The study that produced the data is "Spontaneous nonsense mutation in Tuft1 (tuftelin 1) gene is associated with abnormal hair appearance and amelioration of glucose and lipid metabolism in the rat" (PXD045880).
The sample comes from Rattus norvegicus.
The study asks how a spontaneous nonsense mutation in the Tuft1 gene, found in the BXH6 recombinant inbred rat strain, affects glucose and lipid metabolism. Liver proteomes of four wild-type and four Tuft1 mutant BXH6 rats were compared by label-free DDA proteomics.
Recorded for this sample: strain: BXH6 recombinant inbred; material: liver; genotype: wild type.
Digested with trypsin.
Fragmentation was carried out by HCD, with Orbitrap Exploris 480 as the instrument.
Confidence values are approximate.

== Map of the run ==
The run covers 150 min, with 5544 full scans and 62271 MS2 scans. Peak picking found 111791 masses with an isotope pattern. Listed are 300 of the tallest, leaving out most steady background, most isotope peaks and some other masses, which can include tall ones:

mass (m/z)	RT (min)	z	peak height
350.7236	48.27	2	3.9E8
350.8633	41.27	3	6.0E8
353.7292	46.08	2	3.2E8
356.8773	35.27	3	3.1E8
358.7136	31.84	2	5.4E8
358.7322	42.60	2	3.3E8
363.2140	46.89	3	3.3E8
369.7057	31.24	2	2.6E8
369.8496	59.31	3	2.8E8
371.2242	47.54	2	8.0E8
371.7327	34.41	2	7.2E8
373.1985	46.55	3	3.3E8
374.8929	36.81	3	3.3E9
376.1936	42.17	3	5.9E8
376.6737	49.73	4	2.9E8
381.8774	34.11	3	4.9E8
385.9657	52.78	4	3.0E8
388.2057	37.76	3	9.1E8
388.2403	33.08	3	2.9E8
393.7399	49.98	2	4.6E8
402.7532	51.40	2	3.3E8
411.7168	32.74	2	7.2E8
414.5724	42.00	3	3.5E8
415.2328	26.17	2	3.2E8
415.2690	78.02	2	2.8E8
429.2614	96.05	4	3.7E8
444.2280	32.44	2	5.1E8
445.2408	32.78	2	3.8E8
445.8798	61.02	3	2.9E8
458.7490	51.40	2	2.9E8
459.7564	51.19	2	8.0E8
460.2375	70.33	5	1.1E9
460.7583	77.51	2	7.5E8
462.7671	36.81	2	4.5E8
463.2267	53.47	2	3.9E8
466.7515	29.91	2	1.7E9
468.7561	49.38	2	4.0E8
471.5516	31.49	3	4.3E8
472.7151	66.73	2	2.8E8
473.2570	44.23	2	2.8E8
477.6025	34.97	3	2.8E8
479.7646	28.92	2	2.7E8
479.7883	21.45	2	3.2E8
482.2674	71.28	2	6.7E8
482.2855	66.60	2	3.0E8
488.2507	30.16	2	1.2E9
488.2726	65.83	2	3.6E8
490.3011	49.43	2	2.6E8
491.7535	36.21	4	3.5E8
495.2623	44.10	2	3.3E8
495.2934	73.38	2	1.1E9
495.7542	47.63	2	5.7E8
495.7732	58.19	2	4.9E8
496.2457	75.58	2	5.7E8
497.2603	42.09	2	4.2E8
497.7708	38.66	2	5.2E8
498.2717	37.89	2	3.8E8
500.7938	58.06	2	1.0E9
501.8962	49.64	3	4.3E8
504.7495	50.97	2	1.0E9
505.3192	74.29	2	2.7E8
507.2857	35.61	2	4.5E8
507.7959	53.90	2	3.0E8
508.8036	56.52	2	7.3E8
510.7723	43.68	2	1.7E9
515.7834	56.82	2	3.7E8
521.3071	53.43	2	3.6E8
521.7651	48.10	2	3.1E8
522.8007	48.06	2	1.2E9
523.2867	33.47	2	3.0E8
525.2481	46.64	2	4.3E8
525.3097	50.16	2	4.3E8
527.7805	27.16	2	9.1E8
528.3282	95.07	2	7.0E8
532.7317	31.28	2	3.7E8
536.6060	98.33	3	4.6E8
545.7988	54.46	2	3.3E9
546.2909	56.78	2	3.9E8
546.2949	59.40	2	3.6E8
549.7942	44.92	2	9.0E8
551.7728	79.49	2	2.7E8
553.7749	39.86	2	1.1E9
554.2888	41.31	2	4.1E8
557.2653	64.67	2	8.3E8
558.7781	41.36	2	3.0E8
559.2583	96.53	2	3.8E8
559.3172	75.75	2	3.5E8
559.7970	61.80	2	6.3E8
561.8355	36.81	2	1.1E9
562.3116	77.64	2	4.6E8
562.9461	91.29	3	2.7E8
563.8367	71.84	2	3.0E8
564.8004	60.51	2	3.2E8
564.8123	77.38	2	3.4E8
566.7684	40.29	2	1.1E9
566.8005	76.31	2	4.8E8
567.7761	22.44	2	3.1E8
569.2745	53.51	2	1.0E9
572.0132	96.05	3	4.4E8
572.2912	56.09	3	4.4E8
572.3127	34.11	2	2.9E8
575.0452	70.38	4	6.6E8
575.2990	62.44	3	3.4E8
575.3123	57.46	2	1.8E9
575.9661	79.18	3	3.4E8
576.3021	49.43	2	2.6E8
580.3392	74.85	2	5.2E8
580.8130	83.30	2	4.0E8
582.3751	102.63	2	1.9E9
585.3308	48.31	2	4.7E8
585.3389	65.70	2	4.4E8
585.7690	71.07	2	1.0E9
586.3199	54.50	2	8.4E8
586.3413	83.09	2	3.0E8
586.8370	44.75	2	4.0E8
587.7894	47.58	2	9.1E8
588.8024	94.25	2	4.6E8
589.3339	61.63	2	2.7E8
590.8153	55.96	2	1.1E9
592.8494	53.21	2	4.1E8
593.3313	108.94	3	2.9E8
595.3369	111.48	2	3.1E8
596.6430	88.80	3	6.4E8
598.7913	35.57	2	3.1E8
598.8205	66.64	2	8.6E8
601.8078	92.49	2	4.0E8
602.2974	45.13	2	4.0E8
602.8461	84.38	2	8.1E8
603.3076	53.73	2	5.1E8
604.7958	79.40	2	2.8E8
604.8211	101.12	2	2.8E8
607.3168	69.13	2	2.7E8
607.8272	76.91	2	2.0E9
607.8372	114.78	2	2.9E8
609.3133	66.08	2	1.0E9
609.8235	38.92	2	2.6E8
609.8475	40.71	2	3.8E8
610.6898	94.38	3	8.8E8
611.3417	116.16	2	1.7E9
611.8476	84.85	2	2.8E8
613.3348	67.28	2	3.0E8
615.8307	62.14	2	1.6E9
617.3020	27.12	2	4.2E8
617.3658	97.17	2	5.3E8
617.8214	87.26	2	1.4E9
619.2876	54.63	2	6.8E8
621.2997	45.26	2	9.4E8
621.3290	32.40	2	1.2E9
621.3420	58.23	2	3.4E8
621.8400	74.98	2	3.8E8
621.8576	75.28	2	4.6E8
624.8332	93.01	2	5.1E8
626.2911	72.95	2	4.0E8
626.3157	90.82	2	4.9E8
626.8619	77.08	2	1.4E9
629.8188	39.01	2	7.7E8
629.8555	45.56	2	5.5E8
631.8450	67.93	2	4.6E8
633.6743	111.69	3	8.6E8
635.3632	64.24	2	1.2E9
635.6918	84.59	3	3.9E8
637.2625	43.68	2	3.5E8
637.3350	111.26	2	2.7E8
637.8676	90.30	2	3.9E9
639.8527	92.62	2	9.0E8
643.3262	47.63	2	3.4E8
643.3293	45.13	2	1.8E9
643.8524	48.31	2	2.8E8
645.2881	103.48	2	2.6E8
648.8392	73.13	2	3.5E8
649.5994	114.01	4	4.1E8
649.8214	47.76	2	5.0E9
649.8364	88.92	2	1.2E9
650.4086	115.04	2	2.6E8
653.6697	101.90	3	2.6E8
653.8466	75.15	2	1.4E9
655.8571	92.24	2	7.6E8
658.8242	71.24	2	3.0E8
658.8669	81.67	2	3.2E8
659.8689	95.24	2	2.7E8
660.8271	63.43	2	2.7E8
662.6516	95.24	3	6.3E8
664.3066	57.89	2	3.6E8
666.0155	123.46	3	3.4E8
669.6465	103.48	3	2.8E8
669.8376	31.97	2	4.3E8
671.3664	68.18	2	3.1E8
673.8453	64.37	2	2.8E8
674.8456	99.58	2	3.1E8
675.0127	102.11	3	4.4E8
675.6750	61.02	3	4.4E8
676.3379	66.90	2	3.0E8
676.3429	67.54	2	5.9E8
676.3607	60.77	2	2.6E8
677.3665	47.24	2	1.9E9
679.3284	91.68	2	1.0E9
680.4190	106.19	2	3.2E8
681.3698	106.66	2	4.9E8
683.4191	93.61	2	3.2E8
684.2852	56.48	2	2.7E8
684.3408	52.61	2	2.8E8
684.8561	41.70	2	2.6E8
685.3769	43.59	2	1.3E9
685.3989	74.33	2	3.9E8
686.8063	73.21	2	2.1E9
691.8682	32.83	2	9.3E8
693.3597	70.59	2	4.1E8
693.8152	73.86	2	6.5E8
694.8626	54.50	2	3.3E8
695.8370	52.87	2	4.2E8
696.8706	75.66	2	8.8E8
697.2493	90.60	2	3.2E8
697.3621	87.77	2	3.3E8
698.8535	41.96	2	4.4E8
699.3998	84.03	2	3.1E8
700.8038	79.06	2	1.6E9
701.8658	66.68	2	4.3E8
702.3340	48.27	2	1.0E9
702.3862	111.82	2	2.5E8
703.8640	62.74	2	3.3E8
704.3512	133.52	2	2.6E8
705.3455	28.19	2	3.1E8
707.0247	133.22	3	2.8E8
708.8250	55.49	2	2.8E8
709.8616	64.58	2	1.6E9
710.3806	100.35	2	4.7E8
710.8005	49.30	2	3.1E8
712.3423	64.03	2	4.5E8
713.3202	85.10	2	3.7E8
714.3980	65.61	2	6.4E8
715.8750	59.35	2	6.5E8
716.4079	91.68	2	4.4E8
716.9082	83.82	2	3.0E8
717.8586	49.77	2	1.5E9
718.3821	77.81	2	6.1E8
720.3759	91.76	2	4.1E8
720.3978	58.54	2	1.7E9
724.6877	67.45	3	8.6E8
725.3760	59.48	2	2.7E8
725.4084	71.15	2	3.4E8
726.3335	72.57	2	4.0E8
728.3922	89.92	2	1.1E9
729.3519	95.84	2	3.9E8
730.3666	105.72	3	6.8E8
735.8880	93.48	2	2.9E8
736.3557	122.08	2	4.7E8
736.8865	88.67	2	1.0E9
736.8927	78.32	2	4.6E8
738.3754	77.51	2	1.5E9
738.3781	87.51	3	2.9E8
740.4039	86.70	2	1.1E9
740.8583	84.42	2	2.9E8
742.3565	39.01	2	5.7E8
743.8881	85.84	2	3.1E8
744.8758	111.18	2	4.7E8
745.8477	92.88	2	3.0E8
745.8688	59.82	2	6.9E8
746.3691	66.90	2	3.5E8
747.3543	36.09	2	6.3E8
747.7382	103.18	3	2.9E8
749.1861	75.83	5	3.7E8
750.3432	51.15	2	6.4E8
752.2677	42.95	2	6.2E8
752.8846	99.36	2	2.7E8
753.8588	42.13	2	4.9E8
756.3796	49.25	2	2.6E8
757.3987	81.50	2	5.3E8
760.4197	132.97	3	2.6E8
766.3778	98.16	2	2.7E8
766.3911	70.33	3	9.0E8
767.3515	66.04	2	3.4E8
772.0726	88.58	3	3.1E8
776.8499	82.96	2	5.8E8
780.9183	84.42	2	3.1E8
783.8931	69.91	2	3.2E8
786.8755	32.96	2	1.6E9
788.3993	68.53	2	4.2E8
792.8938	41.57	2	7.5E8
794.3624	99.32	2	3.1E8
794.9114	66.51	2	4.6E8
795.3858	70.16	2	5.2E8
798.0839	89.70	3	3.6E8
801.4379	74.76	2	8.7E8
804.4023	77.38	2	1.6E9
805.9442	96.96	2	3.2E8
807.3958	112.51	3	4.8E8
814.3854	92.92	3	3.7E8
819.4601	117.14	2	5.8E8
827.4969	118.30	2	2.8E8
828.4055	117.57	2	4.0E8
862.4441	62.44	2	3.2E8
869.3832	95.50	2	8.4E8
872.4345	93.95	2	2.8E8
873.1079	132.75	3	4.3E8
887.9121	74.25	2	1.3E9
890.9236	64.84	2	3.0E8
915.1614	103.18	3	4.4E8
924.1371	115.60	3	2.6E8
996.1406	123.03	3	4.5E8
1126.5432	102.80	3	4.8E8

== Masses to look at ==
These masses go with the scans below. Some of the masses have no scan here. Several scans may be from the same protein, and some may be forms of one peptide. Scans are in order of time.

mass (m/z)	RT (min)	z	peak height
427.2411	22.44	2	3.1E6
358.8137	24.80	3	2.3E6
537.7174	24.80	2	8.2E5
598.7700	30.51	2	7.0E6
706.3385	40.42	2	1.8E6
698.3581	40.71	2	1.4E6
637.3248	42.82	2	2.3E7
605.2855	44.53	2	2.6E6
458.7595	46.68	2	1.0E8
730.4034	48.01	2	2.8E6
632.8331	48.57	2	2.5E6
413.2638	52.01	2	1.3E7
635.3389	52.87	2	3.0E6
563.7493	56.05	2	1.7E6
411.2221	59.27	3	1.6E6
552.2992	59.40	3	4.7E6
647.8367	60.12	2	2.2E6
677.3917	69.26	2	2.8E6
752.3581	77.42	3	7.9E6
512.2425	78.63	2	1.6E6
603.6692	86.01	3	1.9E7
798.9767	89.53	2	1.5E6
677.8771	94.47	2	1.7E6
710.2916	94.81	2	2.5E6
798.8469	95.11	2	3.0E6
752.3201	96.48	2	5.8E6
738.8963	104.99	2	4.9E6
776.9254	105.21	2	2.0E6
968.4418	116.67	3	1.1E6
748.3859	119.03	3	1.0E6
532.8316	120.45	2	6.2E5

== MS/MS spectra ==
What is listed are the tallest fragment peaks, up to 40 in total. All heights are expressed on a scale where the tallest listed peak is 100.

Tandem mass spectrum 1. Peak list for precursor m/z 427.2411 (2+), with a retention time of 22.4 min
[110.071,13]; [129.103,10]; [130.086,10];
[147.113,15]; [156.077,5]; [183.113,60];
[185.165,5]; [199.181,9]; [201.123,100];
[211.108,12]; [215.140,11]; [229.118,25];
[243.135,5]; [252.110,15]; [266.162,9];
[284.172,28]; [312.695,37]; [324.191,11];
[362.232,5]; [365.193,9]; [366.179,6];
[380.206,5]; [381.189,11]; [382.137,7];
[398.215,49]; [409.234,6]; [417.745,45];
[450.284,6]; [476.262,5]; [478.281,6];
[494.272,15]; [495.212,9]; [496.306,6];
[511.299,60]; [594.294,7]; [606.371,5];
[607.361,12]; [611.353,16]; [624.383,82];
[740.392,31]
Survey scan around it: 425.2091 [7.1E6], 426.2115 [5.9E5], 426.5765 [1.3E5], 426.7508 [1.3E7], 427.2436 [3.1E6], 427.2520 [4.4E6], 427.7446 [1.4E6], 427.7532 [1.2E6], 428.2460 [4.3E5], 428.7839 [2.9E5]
What it could be:
1. IEDHIVK	90%
From: Insulin-degrading enzyme (Ide, P35559)
Peak assignments: 110.071 imm(H) | 129.103 y1-H2O | 130.086 y1-NH3 | 147.113 y1 | 215.140 a2 | 243.135 b2 | 495.212 b4 | 611.353 y5 | 740.392 y6

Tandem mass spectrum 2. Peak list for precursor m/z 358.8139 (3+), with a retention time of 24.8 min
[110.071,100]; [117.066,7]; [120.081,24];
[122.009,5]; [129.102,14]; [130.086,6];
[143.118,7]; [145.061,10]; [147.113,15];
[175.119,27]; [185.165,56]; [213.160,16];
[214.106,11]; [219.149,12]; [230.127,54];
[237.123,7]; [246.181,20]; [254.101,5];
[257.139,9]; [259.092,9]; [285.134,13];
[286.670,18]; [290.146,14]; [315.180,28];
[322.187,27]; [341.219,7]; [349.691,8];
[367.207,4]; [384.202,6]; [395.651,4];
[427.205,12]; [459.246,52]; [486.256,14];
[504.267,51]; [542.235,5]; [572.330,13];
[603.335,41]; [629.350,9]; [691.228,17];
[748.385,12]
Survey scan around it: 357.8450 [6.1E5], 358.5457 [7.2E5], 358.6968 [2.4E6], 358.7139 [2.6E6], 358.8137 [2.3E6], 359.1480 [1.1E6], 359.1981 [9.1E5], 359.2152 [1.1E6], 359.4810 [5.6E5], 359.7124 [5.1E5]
What it could be:
1. HFVC[+45.9877]DHDR	99%
From: Prolow-density lipoprotein receptor-related protein 1 (Lrp1, G3V928)
Peak assignments: 110.071 imm(H) | 120.081 imm(F) | 175.119 y1 | 214.106 y3^2 | 257.139 a2 | 285.134 b2 | 290.146 y2 | 384.202 b3 | 395.651 y6^2 | 427.205 y3 | 542.235 y4 | 691.228 y5

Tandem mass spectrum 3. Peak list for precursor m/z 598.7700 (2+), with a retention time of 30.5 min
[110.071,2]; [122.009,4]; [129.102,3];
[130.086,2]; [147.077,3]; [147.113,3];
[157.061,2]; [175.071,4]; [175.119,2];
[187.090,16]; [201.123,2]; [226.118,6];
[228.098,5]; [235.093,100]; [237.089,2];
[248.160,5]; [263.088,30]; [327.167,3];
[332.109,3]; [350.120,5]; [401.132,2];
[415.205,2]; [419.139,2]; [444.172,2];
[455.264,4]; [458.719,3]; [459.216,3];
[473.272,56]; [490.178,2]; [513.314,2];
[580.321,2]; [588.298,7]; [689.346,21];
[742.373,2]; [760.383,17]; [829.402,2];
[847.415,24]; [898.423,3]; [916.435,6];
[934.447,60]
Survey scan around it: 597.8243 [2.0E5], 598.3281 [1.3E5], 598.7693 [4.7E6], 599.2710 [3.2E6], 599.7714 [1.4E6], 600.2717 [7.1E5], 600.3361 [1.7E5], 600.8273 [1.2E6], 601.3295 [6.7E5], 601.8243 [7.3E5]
What it could be:
1. C[+45.9877]LSSATDPQTK	99%
From: Protein transport protein Sec31A (Sec31a, Q9Z2Q1)
Peak assignments: 122.009 a1 | 129.102 y1-H2O | 130.086 y1-NH3 | 147.077 SS-CO internal | 147.113 y1 | 157.061 SS-H2O internal | 175.071 SS internal | 201.123 LS internal | 226.118 PQ internal | 235.093 a2 | 248.160 y2 | 263.088 b2 | 327.167 PQT internal | 332.109 b3-H2O | 350.120 b3 | 415.205 y8-H2O^2 | 419.139 b4-H2O | 455.264 y4-H2O | 458.719 y9-H2O^2 | 459.216 y9-NH3^2 | 473.272 y4 | 490.178 b5-H2O | 588.298 y5 | 689.346 y6 | 742.373 y7-H2O | 760.383 y7 | 829.402 y8-H2O | 847.415 y8 | 916.435 y9-H2O | 934.447 y9

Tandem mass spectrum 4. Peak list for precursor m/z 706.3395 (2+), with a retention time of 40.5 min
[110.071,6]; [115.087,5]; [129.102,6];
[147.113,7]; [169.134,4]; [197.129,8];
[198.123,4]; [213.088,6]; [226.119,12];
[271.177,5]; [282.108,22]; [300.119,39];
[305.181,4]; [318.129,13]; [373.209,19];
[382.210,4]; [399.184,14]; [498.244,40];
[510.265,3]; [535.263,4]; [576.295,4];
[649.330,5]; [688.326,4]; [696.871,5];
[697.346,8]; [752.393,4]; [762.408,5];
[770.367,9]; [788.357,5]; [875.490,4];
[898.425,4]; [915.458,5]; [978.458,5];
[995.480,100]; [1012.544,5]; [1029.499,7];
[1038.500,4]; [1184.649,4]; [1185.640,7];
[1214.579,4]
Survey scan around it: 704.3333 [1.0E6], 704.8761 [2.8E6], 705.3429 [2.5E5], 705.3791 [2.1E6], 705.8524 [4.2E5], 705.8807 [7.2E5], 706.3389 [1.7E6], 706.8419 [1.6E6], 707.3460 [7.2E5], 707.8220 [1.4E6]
What it could be:
1. [+42.0106]-STSVPQGHNWTR	90%
From: Chchd8 protein (Coa4, A0A8I6GLA4)
Peak assignments: 110.071 imm(H) | 169.134 VP-CO internal | 197.129 VP internal | 198.123 PQ-CO internal | 213.088 b2-H2O | 226.119 PQ internal | 300.119 b3-H2O | 318.129 b3 | 382.210 VPQG internal | 399.184 b4-H2O | 498.244 y8^2 | 770.367 y6 | 898.425 y7 | 978.458 y8-NH3 | 995.480 y8

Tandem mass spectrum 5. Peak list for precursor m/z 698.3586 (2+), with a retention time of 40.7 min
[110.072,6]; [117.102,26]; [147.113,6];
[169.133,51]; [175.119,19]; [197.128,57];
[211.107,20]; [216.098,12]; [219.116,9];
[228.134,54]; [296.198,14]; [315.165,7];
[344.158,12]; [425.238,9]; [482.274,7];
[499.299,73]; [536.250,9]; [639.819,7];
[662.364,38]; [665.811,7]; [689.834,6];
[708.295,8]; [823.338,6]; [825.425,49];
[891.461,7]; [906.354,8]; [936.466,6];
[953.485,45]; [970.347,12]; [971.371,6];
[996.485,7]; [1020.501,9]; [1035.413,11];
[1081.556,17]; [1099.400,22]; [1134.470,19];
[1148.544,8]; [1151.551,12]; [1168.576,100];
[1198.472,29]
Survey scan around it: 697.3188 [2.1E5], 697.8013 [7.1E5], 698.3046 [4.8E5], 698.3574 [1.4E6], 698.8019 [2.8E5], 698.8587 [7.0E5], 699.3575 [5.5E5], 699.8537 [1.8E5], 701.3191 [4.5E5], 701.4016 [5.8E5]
What it could be:
1. VQSQQYYPQVR	99%
From: Protein transport protein Sec31A (Sec31a, Q9Z2Q1)
Peak assignments: 175.119 y1 | 211.107 b2-NH3 | 216.098 QS internal | 228.134 b2 | 315.165 b3 | 344.158 QSQ internal | 482.274 y4-NH3 | 499.299 y4 | 639.819 y10-H2O^2 | 662.364 y5 | 825.425 y6 | 936.466 y7-NH3 | 953.485 y7 | 1151.551 y9-NH3 | 1168.576 y9

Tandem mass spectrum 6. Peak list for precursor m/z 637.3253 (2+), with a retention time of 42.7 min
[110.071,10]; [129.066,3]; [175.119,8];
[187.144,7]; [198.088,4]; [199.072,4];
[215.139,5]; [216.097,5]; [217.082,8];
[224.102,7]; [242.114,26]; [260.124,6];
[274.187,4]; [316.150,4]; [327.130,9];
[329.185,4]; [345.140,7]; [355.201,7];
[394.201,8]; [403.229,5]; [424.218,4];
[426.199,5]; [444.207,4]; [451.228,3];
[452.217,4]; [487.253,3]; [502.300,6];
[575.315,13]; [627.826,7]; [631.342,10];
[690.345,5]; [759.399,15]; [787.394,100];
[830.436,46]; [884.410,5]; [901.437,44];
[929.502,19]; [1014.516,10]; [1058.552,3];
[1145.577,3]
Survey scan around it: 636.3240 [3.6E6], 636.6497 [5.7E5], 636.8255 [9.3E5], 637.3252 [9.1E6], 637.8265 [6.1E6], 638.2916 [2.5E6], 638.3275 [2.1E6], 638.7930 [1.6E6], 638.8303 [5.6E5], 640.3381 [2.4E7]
What it could be:
1. GTTLNPDSEIAR	99%
From: Cell adhesion molecule CEACAM1 (Ceacam1, P16573)
Peak assignments: 175.119 y1 | 187.144 TL-CO internal | 199.072 SE-H2O internal | 215.139 TL internal | 217.082 SE internal | 242.114 b3-H2O | 260.124 b3 | 327.130 NPD internal | 329.185 TLN internal | 355.201 b4-H2O | 394.201 y7^2 | 487.253 b5 | 575.315 y5 | 690.345 y6 | 787.394 y7 | 884.410 y8-NH3 | 901.437 y8 | 1014.516 y9

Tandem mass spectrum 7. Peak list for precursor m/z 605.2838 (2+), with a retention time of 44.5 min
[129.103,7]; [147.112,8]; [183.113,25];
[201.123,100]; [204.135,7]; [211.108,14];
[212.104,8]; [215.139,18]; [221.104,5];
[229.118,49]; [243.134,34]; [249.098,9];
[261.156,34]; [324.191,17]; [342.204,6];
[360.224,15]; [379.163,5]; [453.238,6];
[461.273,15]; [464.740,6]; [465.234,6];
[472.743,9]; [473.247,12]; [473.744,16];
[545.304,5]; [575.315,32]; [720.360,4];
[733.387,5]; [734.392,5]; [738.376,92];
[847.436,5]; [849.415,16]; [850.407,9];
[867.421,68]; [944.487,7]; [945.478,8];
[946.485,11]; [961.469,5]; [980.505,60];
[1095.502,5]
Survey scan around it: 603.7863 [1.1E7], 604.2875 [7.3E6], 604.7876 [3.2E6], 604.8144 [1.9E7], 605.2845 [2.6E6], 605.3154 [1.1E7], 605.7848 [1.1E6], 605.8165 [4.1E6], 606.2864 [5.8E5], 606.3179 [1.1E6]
What it could be:
1. [-17.0265]-QHGPNVC[+45.9877]AVQK	45%
From: Transforming growth factor-beta-induced protein ig-h3 (Tgfbi, D4A8G5), if the peptide is right
Peak assignments: 129.103 y1-H2O | 147.112 y1 | 221.104 a2 | 249.098 b2 | 961.469 y9
Another precursor seems to contribute: EVLEYNTVGGK, charge 2, m/z 604.81; its peaks: 204.135 y2 | 229.118 b2 | 261.156 y3 | 342.204 b3 | 360.224 y4 | 461.273 y5 | 575.315 y6 | 738.376 y7 | 867.421 y8 | 980.505 y9

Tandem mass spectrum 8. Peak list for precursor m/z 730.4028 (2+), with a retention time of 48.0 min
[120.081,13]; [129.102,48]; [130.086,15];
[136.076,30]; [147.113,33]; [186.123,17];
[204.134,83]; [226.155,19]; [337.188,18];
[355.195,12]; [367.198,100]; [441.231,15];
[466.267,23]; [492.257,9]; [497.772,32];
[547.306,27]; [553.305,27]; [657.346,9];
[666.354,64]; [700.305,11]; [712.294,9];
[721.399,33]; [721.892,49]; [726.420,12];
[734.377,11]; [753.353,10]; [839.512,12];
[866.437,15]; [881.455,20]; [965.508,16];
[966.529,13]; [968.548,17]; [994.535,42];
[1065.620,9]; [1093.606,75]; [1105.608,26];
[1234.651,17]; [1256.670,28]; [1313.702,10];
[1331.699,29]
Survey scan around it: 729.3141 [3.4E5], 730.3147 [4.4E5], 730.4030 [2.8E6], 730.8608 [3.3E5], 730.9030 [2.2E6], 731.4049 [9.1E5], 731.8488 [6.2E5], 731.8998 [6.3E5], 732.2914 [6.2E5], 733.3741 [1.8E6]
What it could be:
1. KPEHELFLVYGK	99%
From: Prolow-density lipoprotein receptor-related protein 1 (Lrp1, G3V928)
Peak assignments: 120.081 imm(F) | 129.102 y1-H2O | 130.086 y1-NH3 | 136.076 imm(Y) | 147.113 y1 | 186.123 y2-H2O | 204.134 y2 | 226.155 b2 | 337.188 b3-H2O | 355.195 b3 | 367.198 y3 | 441.231 b7^2 | 466.267 y4 | 492.257 b4 | 497.772 b8^2 | 547.306 b9^2 | 553.305 y9^2 | 657.346 b11^2 | 666.354 y11^2 | 721.399 p-H2O^2 | 721.892 p-NH3^2 | 726.420 y6 | 734.377 b6 | 753.353 PEHELF internal | 839.512 y7 | 881.455 b7 | 968.548 y8 | 994.535 b8 | 1093.606 b9 | 1105.608 y9 | 1234.651 y10 | 1256.670 b10 | 1313.702 b11 | 1331.699 y11

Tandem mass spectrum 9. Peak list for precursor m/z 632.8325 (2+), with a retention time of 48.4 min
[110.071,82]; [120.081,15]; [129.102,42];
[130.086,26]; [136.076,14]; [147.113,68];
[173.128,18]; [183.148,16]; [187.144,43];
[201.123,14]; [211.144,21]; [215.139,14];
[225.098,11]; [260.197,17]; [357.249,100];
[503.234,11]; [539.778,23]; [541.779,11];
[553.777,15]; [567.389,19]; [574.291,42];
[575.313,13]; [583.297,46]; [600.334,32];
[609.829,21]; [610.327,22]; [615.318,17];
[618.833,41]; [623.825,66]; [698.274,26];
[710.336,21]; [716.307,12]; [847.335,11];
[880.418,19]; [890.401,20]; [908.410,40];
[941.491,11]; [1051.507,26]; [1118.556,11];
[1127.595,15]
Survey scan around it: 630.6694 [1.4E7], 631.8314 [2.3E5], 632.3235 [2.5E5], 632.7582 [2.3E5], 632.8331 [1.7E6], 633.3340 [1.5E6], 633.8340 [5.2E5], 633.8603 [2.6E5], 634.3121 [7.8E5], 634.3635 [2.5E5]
What it could be:
1. WHNENNLPLK	25%
2. WHNENNLLPK	20%
3. EWFKVEDAIK	5%
Peak assignments (top candidate): 110.071 imm(H) | 129.102 y1-H2O | 130.086 y1-NH3 | 147.113 y1 | 183.148 LP-CO internal | 211.144 LP internal | 260.197 y2 | 357.249 y3 | 503.234 b8^2 | 539.778 y9^2 | 623.825 p-H2O^2 | 890.401 b7-H2O | 908.410 b7 | 941.491 y8 | 1118.556 b9

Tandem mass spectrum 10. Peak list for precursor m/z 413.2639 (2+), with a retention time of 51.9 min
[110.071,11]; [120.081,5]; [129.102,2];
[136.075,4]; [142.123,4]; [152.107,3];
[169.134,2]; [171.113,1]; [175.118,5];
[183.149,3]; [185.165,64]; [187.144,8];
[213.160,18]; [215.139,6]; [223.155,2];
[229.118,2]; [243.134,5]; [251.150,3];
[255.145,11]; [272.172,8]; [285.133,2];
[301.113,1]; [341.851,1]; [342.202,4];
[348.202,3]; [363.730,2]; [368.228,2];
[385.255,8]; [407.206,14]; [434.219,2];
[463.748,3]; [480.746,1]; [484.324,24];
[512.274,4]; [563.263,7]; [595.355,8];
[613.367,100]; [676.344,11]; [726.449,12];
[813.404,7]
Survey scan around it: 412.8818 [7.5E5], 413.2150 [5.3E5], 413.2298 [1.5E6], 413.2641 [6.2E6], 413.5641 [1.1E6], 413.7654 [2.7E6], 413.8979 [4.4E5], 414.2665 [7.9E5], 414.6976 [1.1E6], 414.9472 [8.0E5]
What it could be:
1. VIEVLPR	99%
From: Selenide, water dikinase 2 (rCG_40148, A0A8I6AUE8)
Peak assignments: 175.118 y1 | 185.165 a2 | 213.160 b2 | 229.118 EV internal | 243.134 IE internal | 255.145 y2-NH3 | 272.172 y2 | 342.202 b3 | 363.730 y6^2 | 368.228 y3-NH3 | 385.255 y3 | 484.324 y4 | 595.355 y5-H2O | 613.367 y5 | 726.449 y6
Another precursor seems to contribute: LTPLHLEMQR, charge 3, m/z 413.23; its peaks: 215.139 b2 | 434.219 y3 | 563.263 y4 | 676.344 y5 | 813.404 y6

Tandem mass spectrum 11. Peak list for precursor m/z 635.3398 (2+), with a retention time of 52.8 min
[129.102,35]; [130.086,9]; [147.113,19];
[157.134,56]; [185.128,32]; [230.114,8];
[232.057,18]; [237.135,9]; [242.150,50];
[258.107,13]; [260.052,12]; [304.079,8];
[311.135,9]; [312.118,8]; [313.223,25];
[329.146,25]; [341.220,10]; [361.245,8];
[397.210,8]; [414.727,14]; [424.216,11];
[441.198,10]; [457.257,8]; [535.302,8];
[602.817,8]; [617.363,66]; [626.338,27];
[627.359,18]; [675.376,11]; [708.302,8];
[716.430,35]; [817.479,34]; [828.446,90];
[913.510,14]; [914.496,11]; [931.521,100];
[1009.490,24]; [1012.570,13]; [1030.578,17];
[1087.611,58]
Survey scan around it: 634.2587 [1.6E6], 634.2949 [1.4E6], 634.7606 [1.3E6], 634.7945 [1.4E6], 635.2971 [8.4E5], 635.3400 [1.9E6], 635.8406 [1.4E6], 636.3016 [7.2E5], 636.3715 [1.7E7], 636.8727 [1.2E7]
What it could be:
1. QEAIPEDVIQK	90%
From: Insulin-degrading enzyme (Ide, P35559)
Peak assignments: 129.102 y1-H2O | 130.086 y1-NH3 | 147.113 y1 | 230.114 a2 | 258.107 b2 | 311.135 b3-H2O | 312.118 b3-NH3 | 329.146 b3 | 341.220 VIQ internal | 414.727 y7^2 | 424.216 b4-H2O | 441.198 PEDV internal | 626.338 p-H2O^2 | 828.446 y7 | 1012.570 y9

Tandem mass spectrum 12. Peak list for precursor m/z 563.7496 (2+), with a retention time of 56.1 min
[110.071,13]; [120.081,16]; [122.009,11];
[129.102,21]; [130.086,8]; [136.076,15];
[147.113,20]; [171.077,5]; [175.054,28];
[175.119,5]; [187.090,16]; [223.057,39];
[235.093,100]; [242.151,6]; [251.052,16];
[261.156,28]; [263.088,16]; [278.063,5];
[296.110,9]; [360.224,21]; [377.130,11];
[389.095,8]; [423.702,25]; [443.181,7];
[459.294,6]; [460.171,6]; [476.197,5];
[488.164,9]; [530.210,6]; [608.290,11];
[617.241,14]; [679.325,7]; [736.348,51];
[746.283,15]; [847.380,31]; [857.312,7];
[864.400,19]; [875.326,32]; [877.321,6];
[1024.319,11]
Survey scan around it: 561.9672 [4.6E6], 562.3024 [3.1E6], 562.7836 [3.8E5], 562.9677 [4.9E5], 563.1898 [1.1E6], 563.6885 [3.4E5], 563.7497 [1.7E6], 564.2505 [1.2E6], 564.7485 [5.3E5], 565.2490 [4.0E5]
What it could be:
1. C[+45.9877]LQGAC[+45.9877]VVNK	99%
From: Prolow-density lipoprotein receptor-related protein 1 (Lrp1, G3V928)
Peak assignments: 122.009 a1 | 129.102 y1-H2O | 130.086 y1-NH3 | 147.113 y1 | 235.093 a2 | 242.151 LQ internal | 261.156 y2 | 263.088 b2 | 278.063 GAC[+45.9877] internal | 360.224 y3 | 377.130 GAC[+45.9877]V internal | 459.294 y4 | 608.290 y5 | 679.325 y6 | 736.348 y7 | 847.380 y8-NH3 | 864.400 y8

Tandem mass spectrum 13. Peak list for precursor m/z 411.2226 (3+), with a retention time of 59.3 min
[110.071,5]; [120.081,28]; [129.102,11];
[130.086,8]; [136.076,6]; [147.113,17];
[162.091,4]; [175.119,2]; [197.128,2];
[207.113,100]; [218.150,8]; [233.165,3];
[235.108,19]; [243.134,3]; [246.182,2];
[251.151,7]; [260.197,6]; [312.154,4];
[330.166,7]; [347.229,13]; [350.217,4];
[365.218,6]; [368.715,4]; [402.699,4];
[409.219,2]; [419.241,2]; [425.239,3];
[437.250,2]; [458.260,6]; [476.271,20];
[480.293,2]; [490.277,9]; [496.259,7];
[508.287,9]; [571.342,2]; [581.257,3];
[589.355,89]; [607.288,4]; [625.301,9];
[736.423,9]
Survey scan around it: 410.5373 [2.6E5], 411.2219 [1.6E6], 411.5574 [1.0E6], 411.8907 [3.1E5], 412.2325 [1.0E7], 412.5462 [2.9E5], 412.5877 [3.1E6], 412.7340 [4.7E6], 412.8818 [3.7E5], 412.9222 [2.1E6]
What it could be:
1. LHVSAVEMFAK	99%
From: Tetratricopeptide repeat protein 38 (Ttc38, D4ACL2)
Peak assignments: 110.071 imm(H) | 120.081 imm(F) | 129.102 y1-H2O | 130.086 y1-NH3 | 147.113 y1 | 218.150 y2 | 251.151 b2 | 350.217 b3 | 365.218 y3 | 419.241 b4-H2O | 437.250 b4 | 480.293 a5 | 490.277 b5-H2O | 496.259 y4 | 508.287 b5 | 607.288 y5-H2O | 625.301 y5

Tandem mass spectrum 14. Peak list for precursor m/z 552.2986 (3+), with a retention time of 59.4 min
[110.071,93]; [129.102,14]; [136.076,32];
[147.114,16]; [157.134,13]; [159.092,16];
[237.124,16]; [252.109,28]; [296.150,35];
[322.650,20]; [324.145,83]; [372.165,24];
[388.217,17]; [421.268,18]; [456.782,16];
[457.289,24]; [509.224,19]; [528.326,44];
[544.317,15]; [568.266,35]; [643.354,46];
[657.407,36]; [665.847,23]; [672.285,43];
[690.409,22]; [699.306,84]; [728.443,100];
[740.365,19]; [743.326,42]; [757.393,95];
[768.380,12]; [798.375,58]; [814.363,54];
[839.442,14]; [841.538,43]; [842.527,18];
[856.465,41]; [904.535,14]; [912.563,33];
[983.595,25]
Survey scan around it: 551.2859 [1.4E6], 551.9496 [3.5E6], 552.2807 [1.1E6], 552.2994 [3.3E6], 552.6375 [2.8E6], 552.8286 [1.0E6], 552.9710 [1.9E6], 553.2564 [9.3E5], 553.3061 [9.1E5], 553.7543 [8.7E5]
What it could be:
1. HNAWYAALALRPGSK	99%
From: D-lactate dehydrogenase (cytochrome) (Ldhd, A0ABK0LS46)
Peak assignments: 110.071 imm(H) | 129.102 y1-H2O | 136.076 imm(Y) | 147.114 y1 | 159.092 imm(W) | 252.109 b2 | 372.165 b6^2 | 388.217 y4 | 421.268 y8^2 | 456.782 y9^2 | 509.224 b4 | 544.317 y5 | 657.407 y6 | 672.285 b5 | 728.443 y7 | 743.326 b6 | 814.363 b7 | 841.538 y8 | 912.563 y9 | 983.595 y10

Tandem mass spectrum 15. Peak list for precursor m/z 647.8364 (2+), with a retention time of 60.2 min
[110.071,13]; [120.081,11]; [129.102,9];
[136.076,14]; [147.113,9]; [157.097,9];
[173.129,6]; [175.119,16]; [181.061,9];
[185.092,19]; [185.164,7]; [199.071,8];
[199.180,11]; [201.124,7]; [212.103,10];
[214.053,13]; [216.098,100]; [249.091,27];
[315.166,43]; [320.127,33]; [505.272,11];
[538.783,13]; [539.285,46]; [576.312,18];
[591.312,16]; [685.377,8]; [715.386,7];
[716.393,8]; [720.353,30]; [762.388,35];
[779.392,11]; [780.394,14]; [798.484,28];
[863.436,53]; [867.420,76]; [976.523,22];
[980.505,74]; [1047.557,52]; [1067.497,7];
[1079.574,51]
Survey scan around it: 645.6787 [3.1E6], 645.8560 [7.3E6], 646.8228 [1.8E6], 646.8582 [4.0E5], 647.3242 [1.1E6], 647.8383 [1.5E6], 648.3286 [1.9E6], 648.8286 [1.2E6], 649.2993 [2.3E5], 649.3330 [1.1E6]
What it could be:
1. SQVLFETEVSR	99%
From: Heat shock 70 kDa protein 13 (Hspa13, O35162)
Peak assignments: 120.081 imm(F) | 175.119 y1 | 199.071 b2-NH3 | 216.098 b2 | 315.166 b3 | 591.312 y5 | 720.353 y6 | 867.420 y7 | 980.505 y8 | 1079.574 y9

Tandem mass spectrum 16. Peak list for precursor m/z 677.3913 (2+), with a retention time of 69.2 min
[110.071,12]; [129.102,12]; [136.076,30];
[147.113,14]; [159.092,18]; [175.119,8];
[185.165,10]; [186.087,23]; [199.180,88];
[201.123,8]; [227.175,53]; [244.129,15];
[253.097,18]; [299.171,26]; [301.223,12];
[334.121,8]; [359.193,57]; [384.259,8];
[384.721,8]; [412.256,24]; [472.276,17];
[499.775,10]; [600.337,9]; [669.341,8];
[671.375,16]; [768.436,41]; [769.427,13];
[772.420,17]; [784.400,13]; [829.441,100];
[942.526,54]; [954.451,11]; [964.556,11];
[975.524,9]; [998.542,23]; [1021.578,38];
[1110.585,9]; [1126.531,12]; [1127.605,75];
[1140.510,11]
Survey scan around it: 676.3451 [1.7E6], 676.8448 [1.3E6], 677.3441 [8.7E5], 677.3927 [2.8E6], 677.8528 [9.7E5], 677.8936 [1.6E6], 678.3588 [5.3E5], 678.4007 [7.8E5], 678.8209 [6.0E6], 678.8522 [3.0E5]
What it could be:
1. LLGQLGTAQLPDK	99%
From: acetyl-CoA carboxylase (Acacb, A0A0G2K1F2)
Peak assignments: 129.102 y1-H2O | 147.113 y1 | 186.087 GQ internal | 199.180 a2 | 227.175 b2 | 244.129 y2-H2O | 299.171 LGQ internal | 359.193 y3 | 384.259 a4 | 412.256 b4 | 472.276 y4 | 600.337 y5 | 671.375 y6 | 772.420 y7 | 829.441 y8 | 942.526 y9 | 1110.585 y11-NH3 | 1127.605 y11

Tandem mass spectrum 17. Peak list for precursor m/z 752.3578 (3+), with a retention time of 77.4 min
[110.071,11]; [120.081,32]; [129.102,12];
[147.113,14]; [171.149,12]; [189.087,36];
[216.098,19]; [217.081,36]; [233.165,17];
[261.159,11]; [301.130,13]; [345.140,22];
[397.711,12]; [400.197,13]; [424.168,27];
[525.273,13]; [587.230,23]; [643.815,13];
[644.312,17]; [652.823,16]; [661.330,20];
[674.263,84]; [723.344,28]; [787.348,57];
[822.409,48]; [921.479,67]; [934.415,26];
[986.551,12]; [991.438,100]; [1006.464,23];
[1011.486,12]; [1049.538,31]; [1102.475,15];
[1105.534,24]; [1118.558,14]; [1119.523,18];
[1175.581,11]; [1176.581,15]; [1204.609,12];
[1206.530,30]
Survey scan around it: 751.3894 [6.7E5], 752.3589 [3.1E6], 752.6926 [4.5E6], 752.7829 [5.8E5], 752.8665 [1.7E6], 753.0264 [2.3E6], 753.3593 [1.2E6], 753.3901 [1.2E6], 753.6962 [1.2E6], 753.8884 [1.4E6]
What it could be:
1. SEQLQHVVQSQGFISYC[+45.9877]QK	99%
From: Protein transport protein Sec31A (Sec31a, Q9Z2Q1)
Peak assignments: 110.071 imm(H) | 120.081 imm(F) | 129.102 y1-H2O | 147.113 y1 | 189.087 a2 | 216.098 QS internal | 217.081 b2 | 233.165 FI-CO internal | 261.159 FI internal | 345.140 b3 | 424.168 y3 | 525.273 b9^2 | 587.230 y4 | 661.330 b12^2 | 674.263 y5 | 723.344 b6 | 787.348 y6 | 822.409 b7 | 921.479 b8 | 934.415 y7 | 991.438 y8 | 1011.486 y17-NH3^2 | 1049.538 b9 | 1102.475 y9-NH3 | 1118.558 b10-H2O | 1206.530 y10

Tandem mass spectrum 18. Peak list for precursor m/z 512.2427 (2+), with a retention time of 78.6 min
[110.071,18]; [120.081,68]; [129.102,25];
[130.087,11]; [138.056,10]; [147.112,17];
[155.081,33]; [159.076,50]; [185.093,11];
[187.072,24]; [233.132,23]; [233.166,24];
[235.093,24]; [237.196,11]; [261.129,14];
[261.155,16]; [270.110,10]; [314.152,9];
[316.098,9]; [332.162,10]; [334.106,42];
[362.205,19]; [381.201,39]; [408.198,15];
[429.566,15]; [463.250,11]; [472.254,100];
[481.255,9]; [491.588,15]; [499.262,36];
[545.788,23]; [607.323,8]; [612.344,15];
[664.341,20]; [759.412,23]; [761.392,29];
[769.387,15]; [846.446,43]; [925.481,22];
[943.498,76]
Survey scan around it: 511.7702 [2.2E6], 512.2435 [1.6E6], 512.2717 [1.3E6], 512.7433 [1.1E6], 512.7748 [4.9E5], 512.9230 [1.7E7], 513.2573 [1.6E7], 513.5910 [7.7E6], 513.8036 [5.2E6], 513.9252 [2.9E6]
What it could be:
1. C[+45.9877]LPGFLGDR	90%
From: Prolow-density lipoprotein receptor-related protein 1 (Lrp1, G3V928)
Peak assignments: 120.081 imm(F) | 235.093 a2 | 381.201 y7^2 | 607.323 y5 | 664.341 y6 | 761.392 y7
Another precursor seems to contribute: DAM[+15.9949]LFPSFIHSQK, charge 3, m/z 512.92; its peaks: 147.112 y1 | 187.072 b2 | 334.106 b3 | 362.205 y3 | 499.262 y4 | 612.344 y5 | 759.412 y6 | 846.446 y7 | 943.498 y8

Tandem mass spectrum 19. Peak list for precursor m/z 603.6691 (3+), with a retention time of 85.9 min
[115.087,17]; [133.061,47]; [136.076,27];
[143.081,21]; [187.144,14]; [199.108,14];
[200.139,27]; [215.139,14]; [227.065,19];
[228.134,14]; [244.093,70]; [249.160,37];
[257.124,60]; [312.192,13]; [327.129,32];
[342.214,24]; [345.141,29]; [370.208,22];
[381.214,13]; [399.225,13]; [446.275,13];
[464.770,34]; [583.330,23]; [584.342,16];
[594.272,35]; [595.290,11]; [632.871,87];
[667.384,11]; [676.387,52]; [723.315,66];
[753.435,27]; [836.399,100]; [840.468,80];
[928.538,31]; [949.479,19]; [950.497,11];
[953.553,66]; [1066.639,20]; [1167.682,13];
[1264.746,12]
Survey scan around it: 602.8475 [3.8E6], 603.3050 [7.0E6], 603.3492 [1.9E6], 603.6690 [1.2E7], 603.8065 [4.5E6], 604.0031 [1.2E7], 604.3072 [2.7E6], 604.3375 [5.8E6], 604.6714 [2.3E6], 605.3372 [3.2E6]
What it could be:
1. DQTLSPTIISGLHSIAR	99%
From: Protein transport protein Sec31A (Sec31a, Q9Z2Q1)
Peak assignments: 187.144 TL-CO internal | 199.108 PT internal | 215.139 TL internal | 227.065 b2-NH3 | 244.093 b2 | 312.192 PTI internal | 327.129 b3-H2O | 342.214 y3-NH3 | 345.141 b3 | 399.225 TLSP internal | 446.275 y4 | 583.330 y5 | 584.342 y11^2 | 632.871 y12^2 | 667.384 y13-H2O^2 | 676.387 y13^2 | 753.435 y7 | 840.468 y8 | 953.553 y9 | 1066.639 y10 | 1167.682 y11 | 1264.746 y12

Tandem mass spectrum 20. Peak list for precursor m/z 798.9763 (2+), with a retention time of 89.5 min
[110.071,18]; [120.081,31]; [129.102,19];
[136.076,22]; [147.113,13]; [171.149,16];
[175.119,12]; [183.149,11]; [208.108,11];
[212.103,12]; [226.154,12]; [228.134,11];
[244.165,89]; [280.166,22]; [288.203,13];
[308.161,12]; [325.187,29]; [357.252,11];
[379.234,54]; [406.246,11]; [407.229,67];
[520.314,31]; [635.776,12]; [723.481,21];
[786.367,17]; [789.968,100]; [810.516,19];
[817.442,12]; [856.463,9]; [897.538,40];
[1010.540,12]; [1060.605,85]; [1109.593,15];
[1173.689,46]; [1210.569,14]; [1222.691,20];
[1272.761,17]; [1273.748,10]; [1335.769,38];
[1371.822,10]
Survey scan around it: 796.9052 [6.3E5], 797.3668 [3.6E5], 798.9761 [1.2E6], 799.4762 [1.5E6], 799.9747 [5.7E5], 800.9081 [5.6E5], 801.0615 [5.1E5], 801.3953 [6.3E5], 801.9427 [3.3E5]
What it could be:
1. QPVVIYSSPGVLLPK	99%
From: Carnitine O-acetyltransferase (Crat, Q704S8)
Peak assignments: 129.102 y1-H2O | 136.076 imm(Y) | 147.113 y1 | 208.108 b2-H2O | 226.154 y2-H2O | 244.165 y2 | 308.161 b3-NH3 | 325.187 b3 | 357.252 y3 | 406.246 b4-H2O | 407.229 b4-NH3 | 520.314 b5-NH3 | 723.481 y7 | 789.968 p-H2O^2 | 810.516 y8 | 856.463 b8-H2O | 897.538 y9 | 1010.540 b10-H2O | 1060.605 y10 | 1109.593 b11-H2O | 1173.689 y11 | 1222.691 b12-H2O | 1272.761 y12 | 1335.769 b13-H2O | 1371.822 y13

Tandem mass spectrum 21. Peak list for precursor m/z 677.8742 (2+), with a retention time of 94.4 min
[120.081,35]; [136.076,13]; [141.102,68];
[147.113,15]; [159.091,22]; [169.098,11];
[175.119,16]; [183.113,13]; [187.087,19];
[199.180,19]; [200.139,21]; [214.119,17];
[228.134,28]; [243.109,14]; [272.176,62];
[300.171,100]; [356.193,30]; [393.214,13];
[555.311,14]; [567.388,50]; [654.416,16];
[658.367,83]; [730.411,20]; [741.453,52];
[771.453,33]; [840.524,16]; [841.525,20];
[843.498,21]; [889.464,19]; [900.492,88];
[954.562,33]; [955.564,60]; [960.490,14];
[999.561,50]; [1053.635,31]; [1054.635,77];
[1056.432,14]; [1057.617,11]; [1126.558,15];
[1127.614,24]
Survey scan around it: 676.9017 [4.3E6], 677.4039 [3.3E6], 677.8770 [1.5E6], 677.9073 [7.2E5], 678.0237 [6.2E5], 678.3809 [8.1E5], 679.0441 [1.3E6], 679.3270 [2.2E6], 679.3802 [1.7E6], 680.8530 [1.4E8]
What it could be:
1. LNQVELPSWLR	90%
From: Phosphatidylserine decarboxylase proenzyme, mitochondrial (Pisd, D3ZAW2)
Peak assignments: 159.091 imm(W) | 175.119 y1 | 200.139 a2 | 228.134 b2 | 356.193 b3 | 555.311 y9-H2O^2 | 658.367 y5 | 771.453 y6 | 900.492 y7 | 999.561 y8 | 1127.614 y9

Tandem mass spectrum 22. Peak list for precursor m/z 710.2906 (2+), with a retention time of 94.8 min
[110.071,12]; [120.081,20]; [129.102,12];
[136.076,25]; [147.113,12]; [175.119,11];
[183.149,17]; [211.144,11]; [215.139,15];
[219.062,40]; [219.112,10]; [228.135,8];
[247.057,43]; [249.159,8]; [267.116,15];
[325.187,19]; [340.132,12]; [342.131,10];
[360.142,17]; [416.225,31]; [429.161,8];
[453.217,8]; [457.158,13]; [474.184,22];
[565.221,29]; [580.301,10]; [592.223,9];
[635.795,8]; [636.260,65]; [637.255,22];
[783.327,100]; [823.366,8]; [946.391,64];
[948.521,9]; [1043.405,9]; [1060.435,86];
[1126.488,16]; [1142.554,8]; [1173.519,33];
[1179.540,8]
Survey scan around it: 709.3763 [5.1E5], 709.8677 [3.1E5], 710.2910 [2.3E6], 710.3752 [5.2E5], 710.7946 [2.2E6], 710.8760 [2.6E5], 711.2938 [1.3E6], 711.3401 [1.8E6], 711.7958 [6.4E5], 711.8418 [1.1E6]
What it could be:
1. C[+45.9877]PLNYFAC[+45.9877]PSGR	99%
From: Prolow-density lipoprotein receptor-related protein 1 (Lrp1, G3V928)
Peak assignments: 120.081 imm(F) | 136.076 imm(Y) | 175.119 y1 | 183.149 PL-CO internal | 211.144 PL internal | 219.062 a2 | 219.112 FA internal | 228.135 LN internal | 247.057 b2 | 325.187 PLN internal | 342.131 b3-H2O | 360.142 b3 | 416.225 y4 | 457.158 b4-NH3 | 474.184 b4 | 565.221 y5 | 635.795 y11^2 | 636.260 y6 | 783.327 y7 | 946.391 y8 | 1043.405 y9-NH3 | 1060.435 y9 | 1173.519 y10

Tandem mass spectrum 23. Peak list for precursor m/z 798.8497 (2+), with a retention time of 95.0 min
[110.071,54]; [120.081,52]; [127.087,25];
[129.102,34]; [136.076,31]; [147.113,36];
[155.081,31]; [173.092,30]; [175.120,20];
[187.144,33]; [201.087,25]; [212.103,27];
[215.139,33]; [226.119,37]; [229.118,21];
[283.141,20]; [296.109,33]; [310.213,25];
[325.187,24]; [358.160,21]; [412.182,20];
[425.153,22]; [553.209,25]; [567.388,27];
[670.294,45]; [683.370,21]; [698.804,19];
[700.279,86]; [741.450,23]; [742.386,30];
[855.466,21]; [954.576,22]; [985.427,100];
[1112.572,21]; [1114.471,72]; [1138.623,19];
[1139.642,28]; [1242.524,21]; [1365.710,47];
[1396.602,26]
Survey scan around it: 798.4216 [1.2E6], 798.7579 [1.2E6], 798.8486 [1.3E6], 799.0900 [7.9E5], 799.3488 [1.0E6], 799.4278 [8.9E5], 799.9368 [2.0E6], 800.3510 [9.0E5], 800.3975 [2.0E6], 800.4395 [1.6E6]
What it could be:
1. AEGPQEWVFQEC[+45.9877]K	99%
From: Insulin-degrading enzyme (Ide, P35559)
Peak assignments: 120.081 imm(F) | 127.087 GP-CO internal | 129.102 y1-H2O | 147.113 y1 | 155.081 GP internal | 173.092 a2 | 201.087 b2 | 226.119 PQ internal | 283.141 GPQ internal | 296.109 y2 | 412.182 EGPQ internal | 425.153 y3 | 553.209 y4 | 670.294 y10^2 | 698.804 y11^2 | 700.279 y5 | 985.427 y7 | 1114.471 y8 | 1242.524 y9 | 1396.602 y11

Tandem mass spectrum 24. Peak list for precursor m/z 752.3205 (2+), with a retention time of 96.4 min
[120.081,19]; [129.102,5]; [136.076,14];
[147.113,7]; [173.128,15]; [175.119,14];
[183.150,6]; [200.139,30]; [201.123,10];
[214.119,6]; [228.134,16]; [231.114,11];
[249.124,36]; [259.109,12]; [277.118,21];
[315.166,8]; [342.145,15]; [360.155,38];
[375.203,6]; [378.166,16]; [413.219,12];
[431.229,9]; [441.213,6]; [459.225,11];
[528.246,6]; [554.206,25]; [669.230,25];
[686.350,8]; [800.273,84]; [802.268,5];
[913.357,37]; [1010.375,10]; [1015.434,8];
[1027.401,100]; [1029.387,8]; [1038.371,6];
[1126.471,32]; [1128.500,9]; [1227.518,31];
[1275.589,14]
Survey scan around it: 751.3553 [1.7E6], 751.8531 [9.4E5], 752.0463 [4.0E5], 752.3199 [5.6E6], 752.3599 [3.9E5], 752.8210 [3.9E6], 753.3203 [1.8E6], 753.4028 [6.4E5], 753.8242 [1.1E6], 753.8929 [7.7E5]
What it could be:
1. EFTVNIMDTC[+45.9877]ER	99%
From: DnaJ homolog subfamily A member 3, mitochondrial (Dnaja3, A6K4R9)
Peak assignments: 120.081 imm(F) | 173.128 TV-CO internal | 175.119 y1 | 200.139 NI-CO internal | 201.123 TV internal | 214.119 VN internal | 228.134 NI internal | 249.124 a2 | 259.109 b2-H2O | 277.118 b2 | 315.166 TVN internal | 360.155 b3-H2O | 378.166 b3 | 459.225 b4-H2O | 554.206 y4 | 669.230 y5 | 686.350 b6-H2O | 800.273 y6 | 913.357 y7 | 1010.375 y8-NH3 | 1027.401 y8 | 1126.471 y9 | 1227.518 y10

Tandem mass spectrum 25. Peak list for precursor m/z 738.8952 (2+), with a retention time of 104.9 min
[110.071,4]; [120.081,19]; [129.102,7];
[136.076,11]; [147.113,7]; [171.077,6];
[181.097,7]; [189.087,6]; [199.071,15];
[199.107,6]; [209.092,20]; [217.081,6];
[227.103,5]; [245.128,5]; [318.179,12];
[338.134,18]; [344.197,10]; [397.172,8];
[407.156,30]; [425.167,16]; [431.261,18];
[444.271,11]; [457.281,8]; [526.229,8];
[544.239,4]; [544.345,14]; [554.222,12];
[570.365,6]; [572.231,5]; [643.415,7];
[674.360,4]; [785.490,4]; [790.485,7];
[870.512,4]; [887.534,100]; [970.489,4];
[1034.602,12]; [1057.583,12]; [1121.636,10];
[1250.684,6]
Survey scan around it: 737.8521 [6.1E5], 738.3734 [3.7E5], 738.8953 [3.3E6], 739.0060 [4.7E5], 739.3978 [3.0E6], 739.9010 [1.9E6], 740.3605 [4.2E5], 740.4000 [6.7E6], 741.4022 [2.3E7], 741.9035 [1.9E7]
What it could be:
1. EPESFPFVILGNK	99%
From: Ras-related protein Rab-9A (Rab9a, Q99P75)
Peak assignments: 120.081 imm(F) | 129.102 y1-H2O | 147.113 y1 | 189.087 ES-CO internal | 199.071 ES-H2O internal | 199.107 a2 | 209.092 b2-H2O | 217.081 ES internal | 227.103 b2 | 245.128 FP internal | 318.179 y3 | 338.134 b3-H2O | 344.197 PFV internal | 425.167 b4-H2O | 431.261 y4 | 444.271 y8^2 | 457.281 PFVI internal | 544.345 y5 | 570.365 PFVIL internal | 572.231 b5-H2O | 643.415 y6 | 790.485 y7 | 870.512 y8-NH3 | 887.534 y8 | 1034.602 y9 | 1121.636 y10 | 1250.684 y11

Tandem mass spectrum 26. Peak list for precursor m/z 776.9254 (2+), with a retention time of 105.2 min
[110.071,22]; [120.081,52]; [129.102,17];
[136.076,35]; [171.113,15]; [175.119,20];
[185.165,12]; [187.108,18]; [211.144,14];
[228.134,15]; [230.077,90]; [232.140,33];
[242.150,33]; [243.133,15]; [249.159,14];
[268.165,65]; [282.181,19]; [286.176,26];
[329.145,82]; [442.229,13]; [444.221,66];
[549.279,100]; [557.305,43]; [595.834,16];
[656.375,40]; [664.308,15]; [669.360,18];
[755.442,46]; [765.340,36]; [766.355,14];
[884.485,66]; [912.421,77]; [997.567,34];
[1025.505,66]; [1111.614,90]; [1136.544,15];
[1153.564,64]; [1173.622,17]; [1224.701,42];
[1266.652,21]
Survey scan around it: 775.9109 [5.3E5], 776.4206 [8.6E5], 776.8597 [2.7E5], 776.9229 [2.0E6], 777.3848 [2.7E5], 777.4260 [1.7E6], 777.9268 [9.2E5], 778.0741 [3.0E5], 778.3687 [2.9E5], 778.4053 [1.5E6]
What it could be:
1. DNVINLEVVLPDGR	99%
From: D-lactate dehydrogenase (cytochrome) (Ldhd, A0ABK0LS46)
Peak assignments: 175.119 y1 | 211.144 LP internal | 228.134 IN internal | 230.077 b2 | 232.140 y2 | 243.133 LE internal | 329.145 b3 | 442.229 b4 | 444.221 y4 | 557.305 y5 | 656.375 y6 | 669.360 b6 | 755.442 y7 | 884.485 y8 | 997.567 y9 | 1111.614 y10 | 1224.701 y11
Another precursor seems to contribute: VSVIQLFTDPNYR, charge 2, m/z 776.42; its peaks: 187.108 b2 | 286.176 b3 | 549.279 y4 | 664.308 y5 | 912.421 y7 | 1025.505 y8 | 1153.564 y9 | 1266.652 y10

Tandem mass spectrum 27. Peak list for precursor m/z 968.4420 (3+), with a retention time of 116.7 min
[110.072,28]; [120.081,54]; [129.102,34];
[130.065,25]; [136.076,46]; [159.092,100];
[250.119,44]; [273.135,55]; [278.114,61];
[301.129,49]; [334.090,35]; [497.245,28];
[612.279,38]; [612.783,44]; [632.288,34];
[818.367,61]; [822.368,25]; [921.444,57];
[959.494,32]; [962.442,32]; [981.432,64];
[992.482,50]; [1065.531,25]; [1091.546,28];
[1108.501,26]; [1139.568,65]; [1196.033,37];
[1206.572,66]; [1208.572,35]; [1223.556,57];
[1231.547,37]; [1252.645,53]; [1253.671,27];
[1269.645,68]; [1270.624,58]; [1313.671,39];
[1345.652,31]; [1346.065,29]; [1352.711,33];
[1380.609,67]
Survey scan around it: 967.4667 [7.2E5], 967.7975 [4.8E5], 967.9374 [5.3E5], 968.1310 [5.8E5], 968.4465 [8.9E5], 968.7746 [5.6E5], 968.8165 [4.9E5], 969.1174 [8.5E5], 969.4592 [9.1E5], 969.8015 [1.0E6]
What it could be:
1. DGIHNVEGVAVDWMGDNLYWTDDGPK	90%
From: Prolow-density lipoprotein receptor-related protein 1 (Lrp1, G3V928)
Peak assignments: 110.072 imm(H) | 129.102 y1-H2O | 136.076 imm(Y) | 159.092 imm(W) | 632.288 y6 | 818.367 y7 | 822.368 b8 | 921.444 b9 | 962.442 p-H2O^3 | 981.432 y8 | 992.482 b10 | 1091.546 b11 | 1206.572 b12 | 1208.572 y10 | 1380.609 y12

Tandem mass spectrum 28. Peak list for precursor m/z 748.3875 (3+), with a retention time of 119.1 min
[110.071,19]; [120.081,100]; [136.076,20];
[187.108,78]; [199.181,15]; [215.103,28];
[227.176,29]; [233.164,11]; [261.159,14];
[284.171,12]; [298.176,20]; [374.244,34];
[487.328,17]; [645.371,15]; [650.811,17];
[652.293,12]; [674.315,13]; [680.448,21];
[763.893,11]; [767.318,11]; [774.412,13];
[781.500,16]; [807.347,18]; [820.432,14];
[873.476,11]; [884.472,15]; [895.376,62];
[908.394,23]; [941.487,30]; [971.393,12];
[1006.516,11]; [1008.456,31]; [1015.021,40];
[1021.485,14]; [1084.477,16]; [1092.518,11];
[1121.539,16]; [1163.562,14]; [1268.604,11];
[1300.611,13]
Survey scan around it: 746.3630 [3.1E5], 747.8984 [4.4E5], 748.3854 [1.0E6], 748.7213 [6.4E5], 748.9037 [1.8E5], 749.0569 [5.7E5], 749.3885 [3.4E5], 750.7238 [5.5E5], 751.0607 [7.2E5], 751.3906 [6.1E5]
What it could be:
1. DVFNQLLIHAALTC[+45.9877]TSSVHK	99%
From: Tetratricopeptide repeat protein 38 (Ttc38, D4ACL2)
Peak assignments: 110.071 imm(H) | 120.081 imm(F) | 187.108 a2 | 199.181 LL-CO internal | 215.103 b2 | 227.176 LL internal | 284.171 y2 | 650.811 y12^2 | 763.893 y14^2 | 807.347 y7 | 820.432 y15^2 | 884.472 y16^2 | 908.394 y8 | 941.487 y17^2 | 1006.516 y18-NH3^2 | 1015.021 y18^2 | 1021.485 y9 | 1092.518 y10 | 1163.562 y11 | 1300.611 y12

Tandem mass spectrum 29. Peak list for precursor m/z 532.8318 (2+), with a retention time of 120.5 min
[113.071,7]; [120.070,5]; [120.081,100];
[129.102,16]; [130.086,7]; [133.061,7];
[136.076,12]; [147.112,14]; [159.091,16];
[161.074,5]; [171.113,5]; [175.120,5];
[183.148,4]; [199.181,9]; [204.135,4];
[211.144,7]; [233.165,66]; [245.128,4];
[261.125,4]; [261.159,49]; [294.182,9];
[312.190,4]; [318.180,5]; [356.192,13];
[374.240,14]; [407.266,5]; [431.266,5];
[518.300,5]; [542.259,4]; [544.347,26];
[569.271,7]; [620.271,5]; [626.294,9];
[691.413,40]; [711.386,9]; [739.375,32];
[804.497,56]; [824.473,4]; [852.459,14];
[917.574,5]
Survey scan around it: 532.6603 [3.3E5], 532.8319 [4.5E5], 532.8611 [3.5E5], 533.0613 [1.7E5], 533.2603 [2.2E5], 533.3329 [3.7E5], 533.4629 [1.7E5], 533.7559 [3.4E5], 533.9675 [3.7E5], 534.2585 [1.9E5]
What it could be:
1. FLLFGLLGGK	99%
From: Tenascin XB (Tnxb, A0A8I6AJ44)
Peak assignments: 120.081 imm(F) | 129.102 y1-H2O | 130.086 y1-NH3 | 147.112 y1 | 171.113 GL internal | 204.135 y2 | 233.165 a2 | 261.159 b2 | 318.180 LFG internal | 374.240 b3 | 431.266 LLFG internal | 544.347 y6 | 691.413 b6 | 804.497 b7 | 917.574 y9

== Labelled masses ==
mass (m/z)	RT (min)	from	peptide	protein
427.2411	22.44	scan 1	IEDHIVK	Ide
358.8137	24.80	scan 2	HFVC[+45.9877]DHDR	Lrp1
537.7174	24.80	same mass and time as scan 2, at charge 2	HFVC[+45.9877]DHDR	Lrp1
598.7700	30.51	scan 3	C[+45.9877]LSSATDPQTK	Sec31a
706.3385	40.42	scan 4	[+42.0106]-STSVPQGHNWTR	Coa4
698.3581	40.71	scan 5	VQSQQYYPQVR	Sec31a
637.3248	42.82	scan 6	GTTLNPDSEIAR	Ceacam1
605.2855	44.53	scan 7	[-17.0265]-QHGPNVC[+45.9877]AVQK (only a guess)	Tgfbi, if the peptide is right
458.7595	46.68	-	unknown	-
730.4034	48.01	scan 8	KPEHELFLVYGK	Lrp1
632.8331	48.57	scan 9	WHNENNLPLK (only a guess)	-
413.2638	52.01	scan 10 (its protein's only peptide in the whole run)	VIEVLPR	Selenide, water dikinase 2 (A0A8I6AUE8) (rests on one peptide)
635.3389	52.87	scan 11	QEAIPEDVIQK	Ide
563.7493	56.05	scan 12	C[+45.9877]LQGAC[+45.9877]VVNK	Lrp1
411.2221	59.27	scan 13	LHVSAVEMFAK	Ttc38
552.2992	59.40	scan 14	HNAWYAALALRPGSK	Ldhd
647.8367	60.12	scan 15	SQVLFETEVSR	Hspa13
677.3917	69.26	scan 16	LLGQLGTAQLPDK	Acacb
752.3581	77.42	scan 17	SEQLQHVVQSQGFISYC[+45.9877]QK	Sec31a
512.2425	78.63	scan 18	C[+45.9877]LPGFLGDR	Lrp1
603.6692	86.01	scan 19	DQTLSPTIISGLHSIAR	Sec31a
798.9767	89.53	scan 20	QPVVIYSSPGVLLPK	Crat
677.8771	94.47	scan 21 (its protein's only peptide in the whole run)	LNQVELPSWLR	Pisd (rests on one peptide)
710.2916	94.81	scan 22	C[+45.9877]PLNYFAC[+45.9877]PSGR	Lrp1
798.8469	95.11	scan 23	AEGPQEWVFQEC[+45.9877]K	Ide
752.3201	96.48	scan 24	EFTVNIMDTC[+45.9877]ER	Dnaja3
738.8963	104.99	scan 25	EPESFPFVILGNK	Rab9a
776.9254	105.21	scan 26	DNVINLEVVLPDGR	Ldhd
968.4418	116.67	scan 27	DGIHNVEGVAVDWMGDNLYWTDDGPK	Lrp1
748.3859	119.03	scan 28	DVFNQLLIHAALTC[+45.9877]TSSVHK	Ttc38
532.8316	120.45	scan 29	FLLFGLLGGK	Tnxb

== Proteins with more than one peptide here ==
- Scans 1, 11 and 23: 3 peptides of Insulin-degrading enzyme (Ide, P35559). These scans cover residues 50-56, 403-415 and 502-512 of its 1019 residues.
- Scans 2, 8, 12, 18, 22 and 27: 6 peptides of Prolow-density lipoprotein receptor-related protein 1 (Lrp1, G3V928). These scans cover residues 522-533, 600-625, 2697-2708, 2835-2842, 4295-4303 and 4348-4357 of its 4545 residues.
- Scans 3, 5, 17 and 19: 4 peptides of Protein transport protein Sec31A (Sec31a, Q9Z2Q1). These scans cover residues 441-459, 826-836, 1159-1169 and 1188-1204 of its 1249 residues.
- Scans 13 and 28: 2 peptides of Tetratricopeptide repeat protein 38 (Ttc38, D4ACL2). These scans cover residues 154-164 and 459-478 of its 512 residues.
- Scans 14 and 26: 2 peptides of D-lactate dehydrogenase (cytochrome) (Ldhd, A0ABK0LS46). These scans cover residues 201-214 and 364-378 of its 500 residues.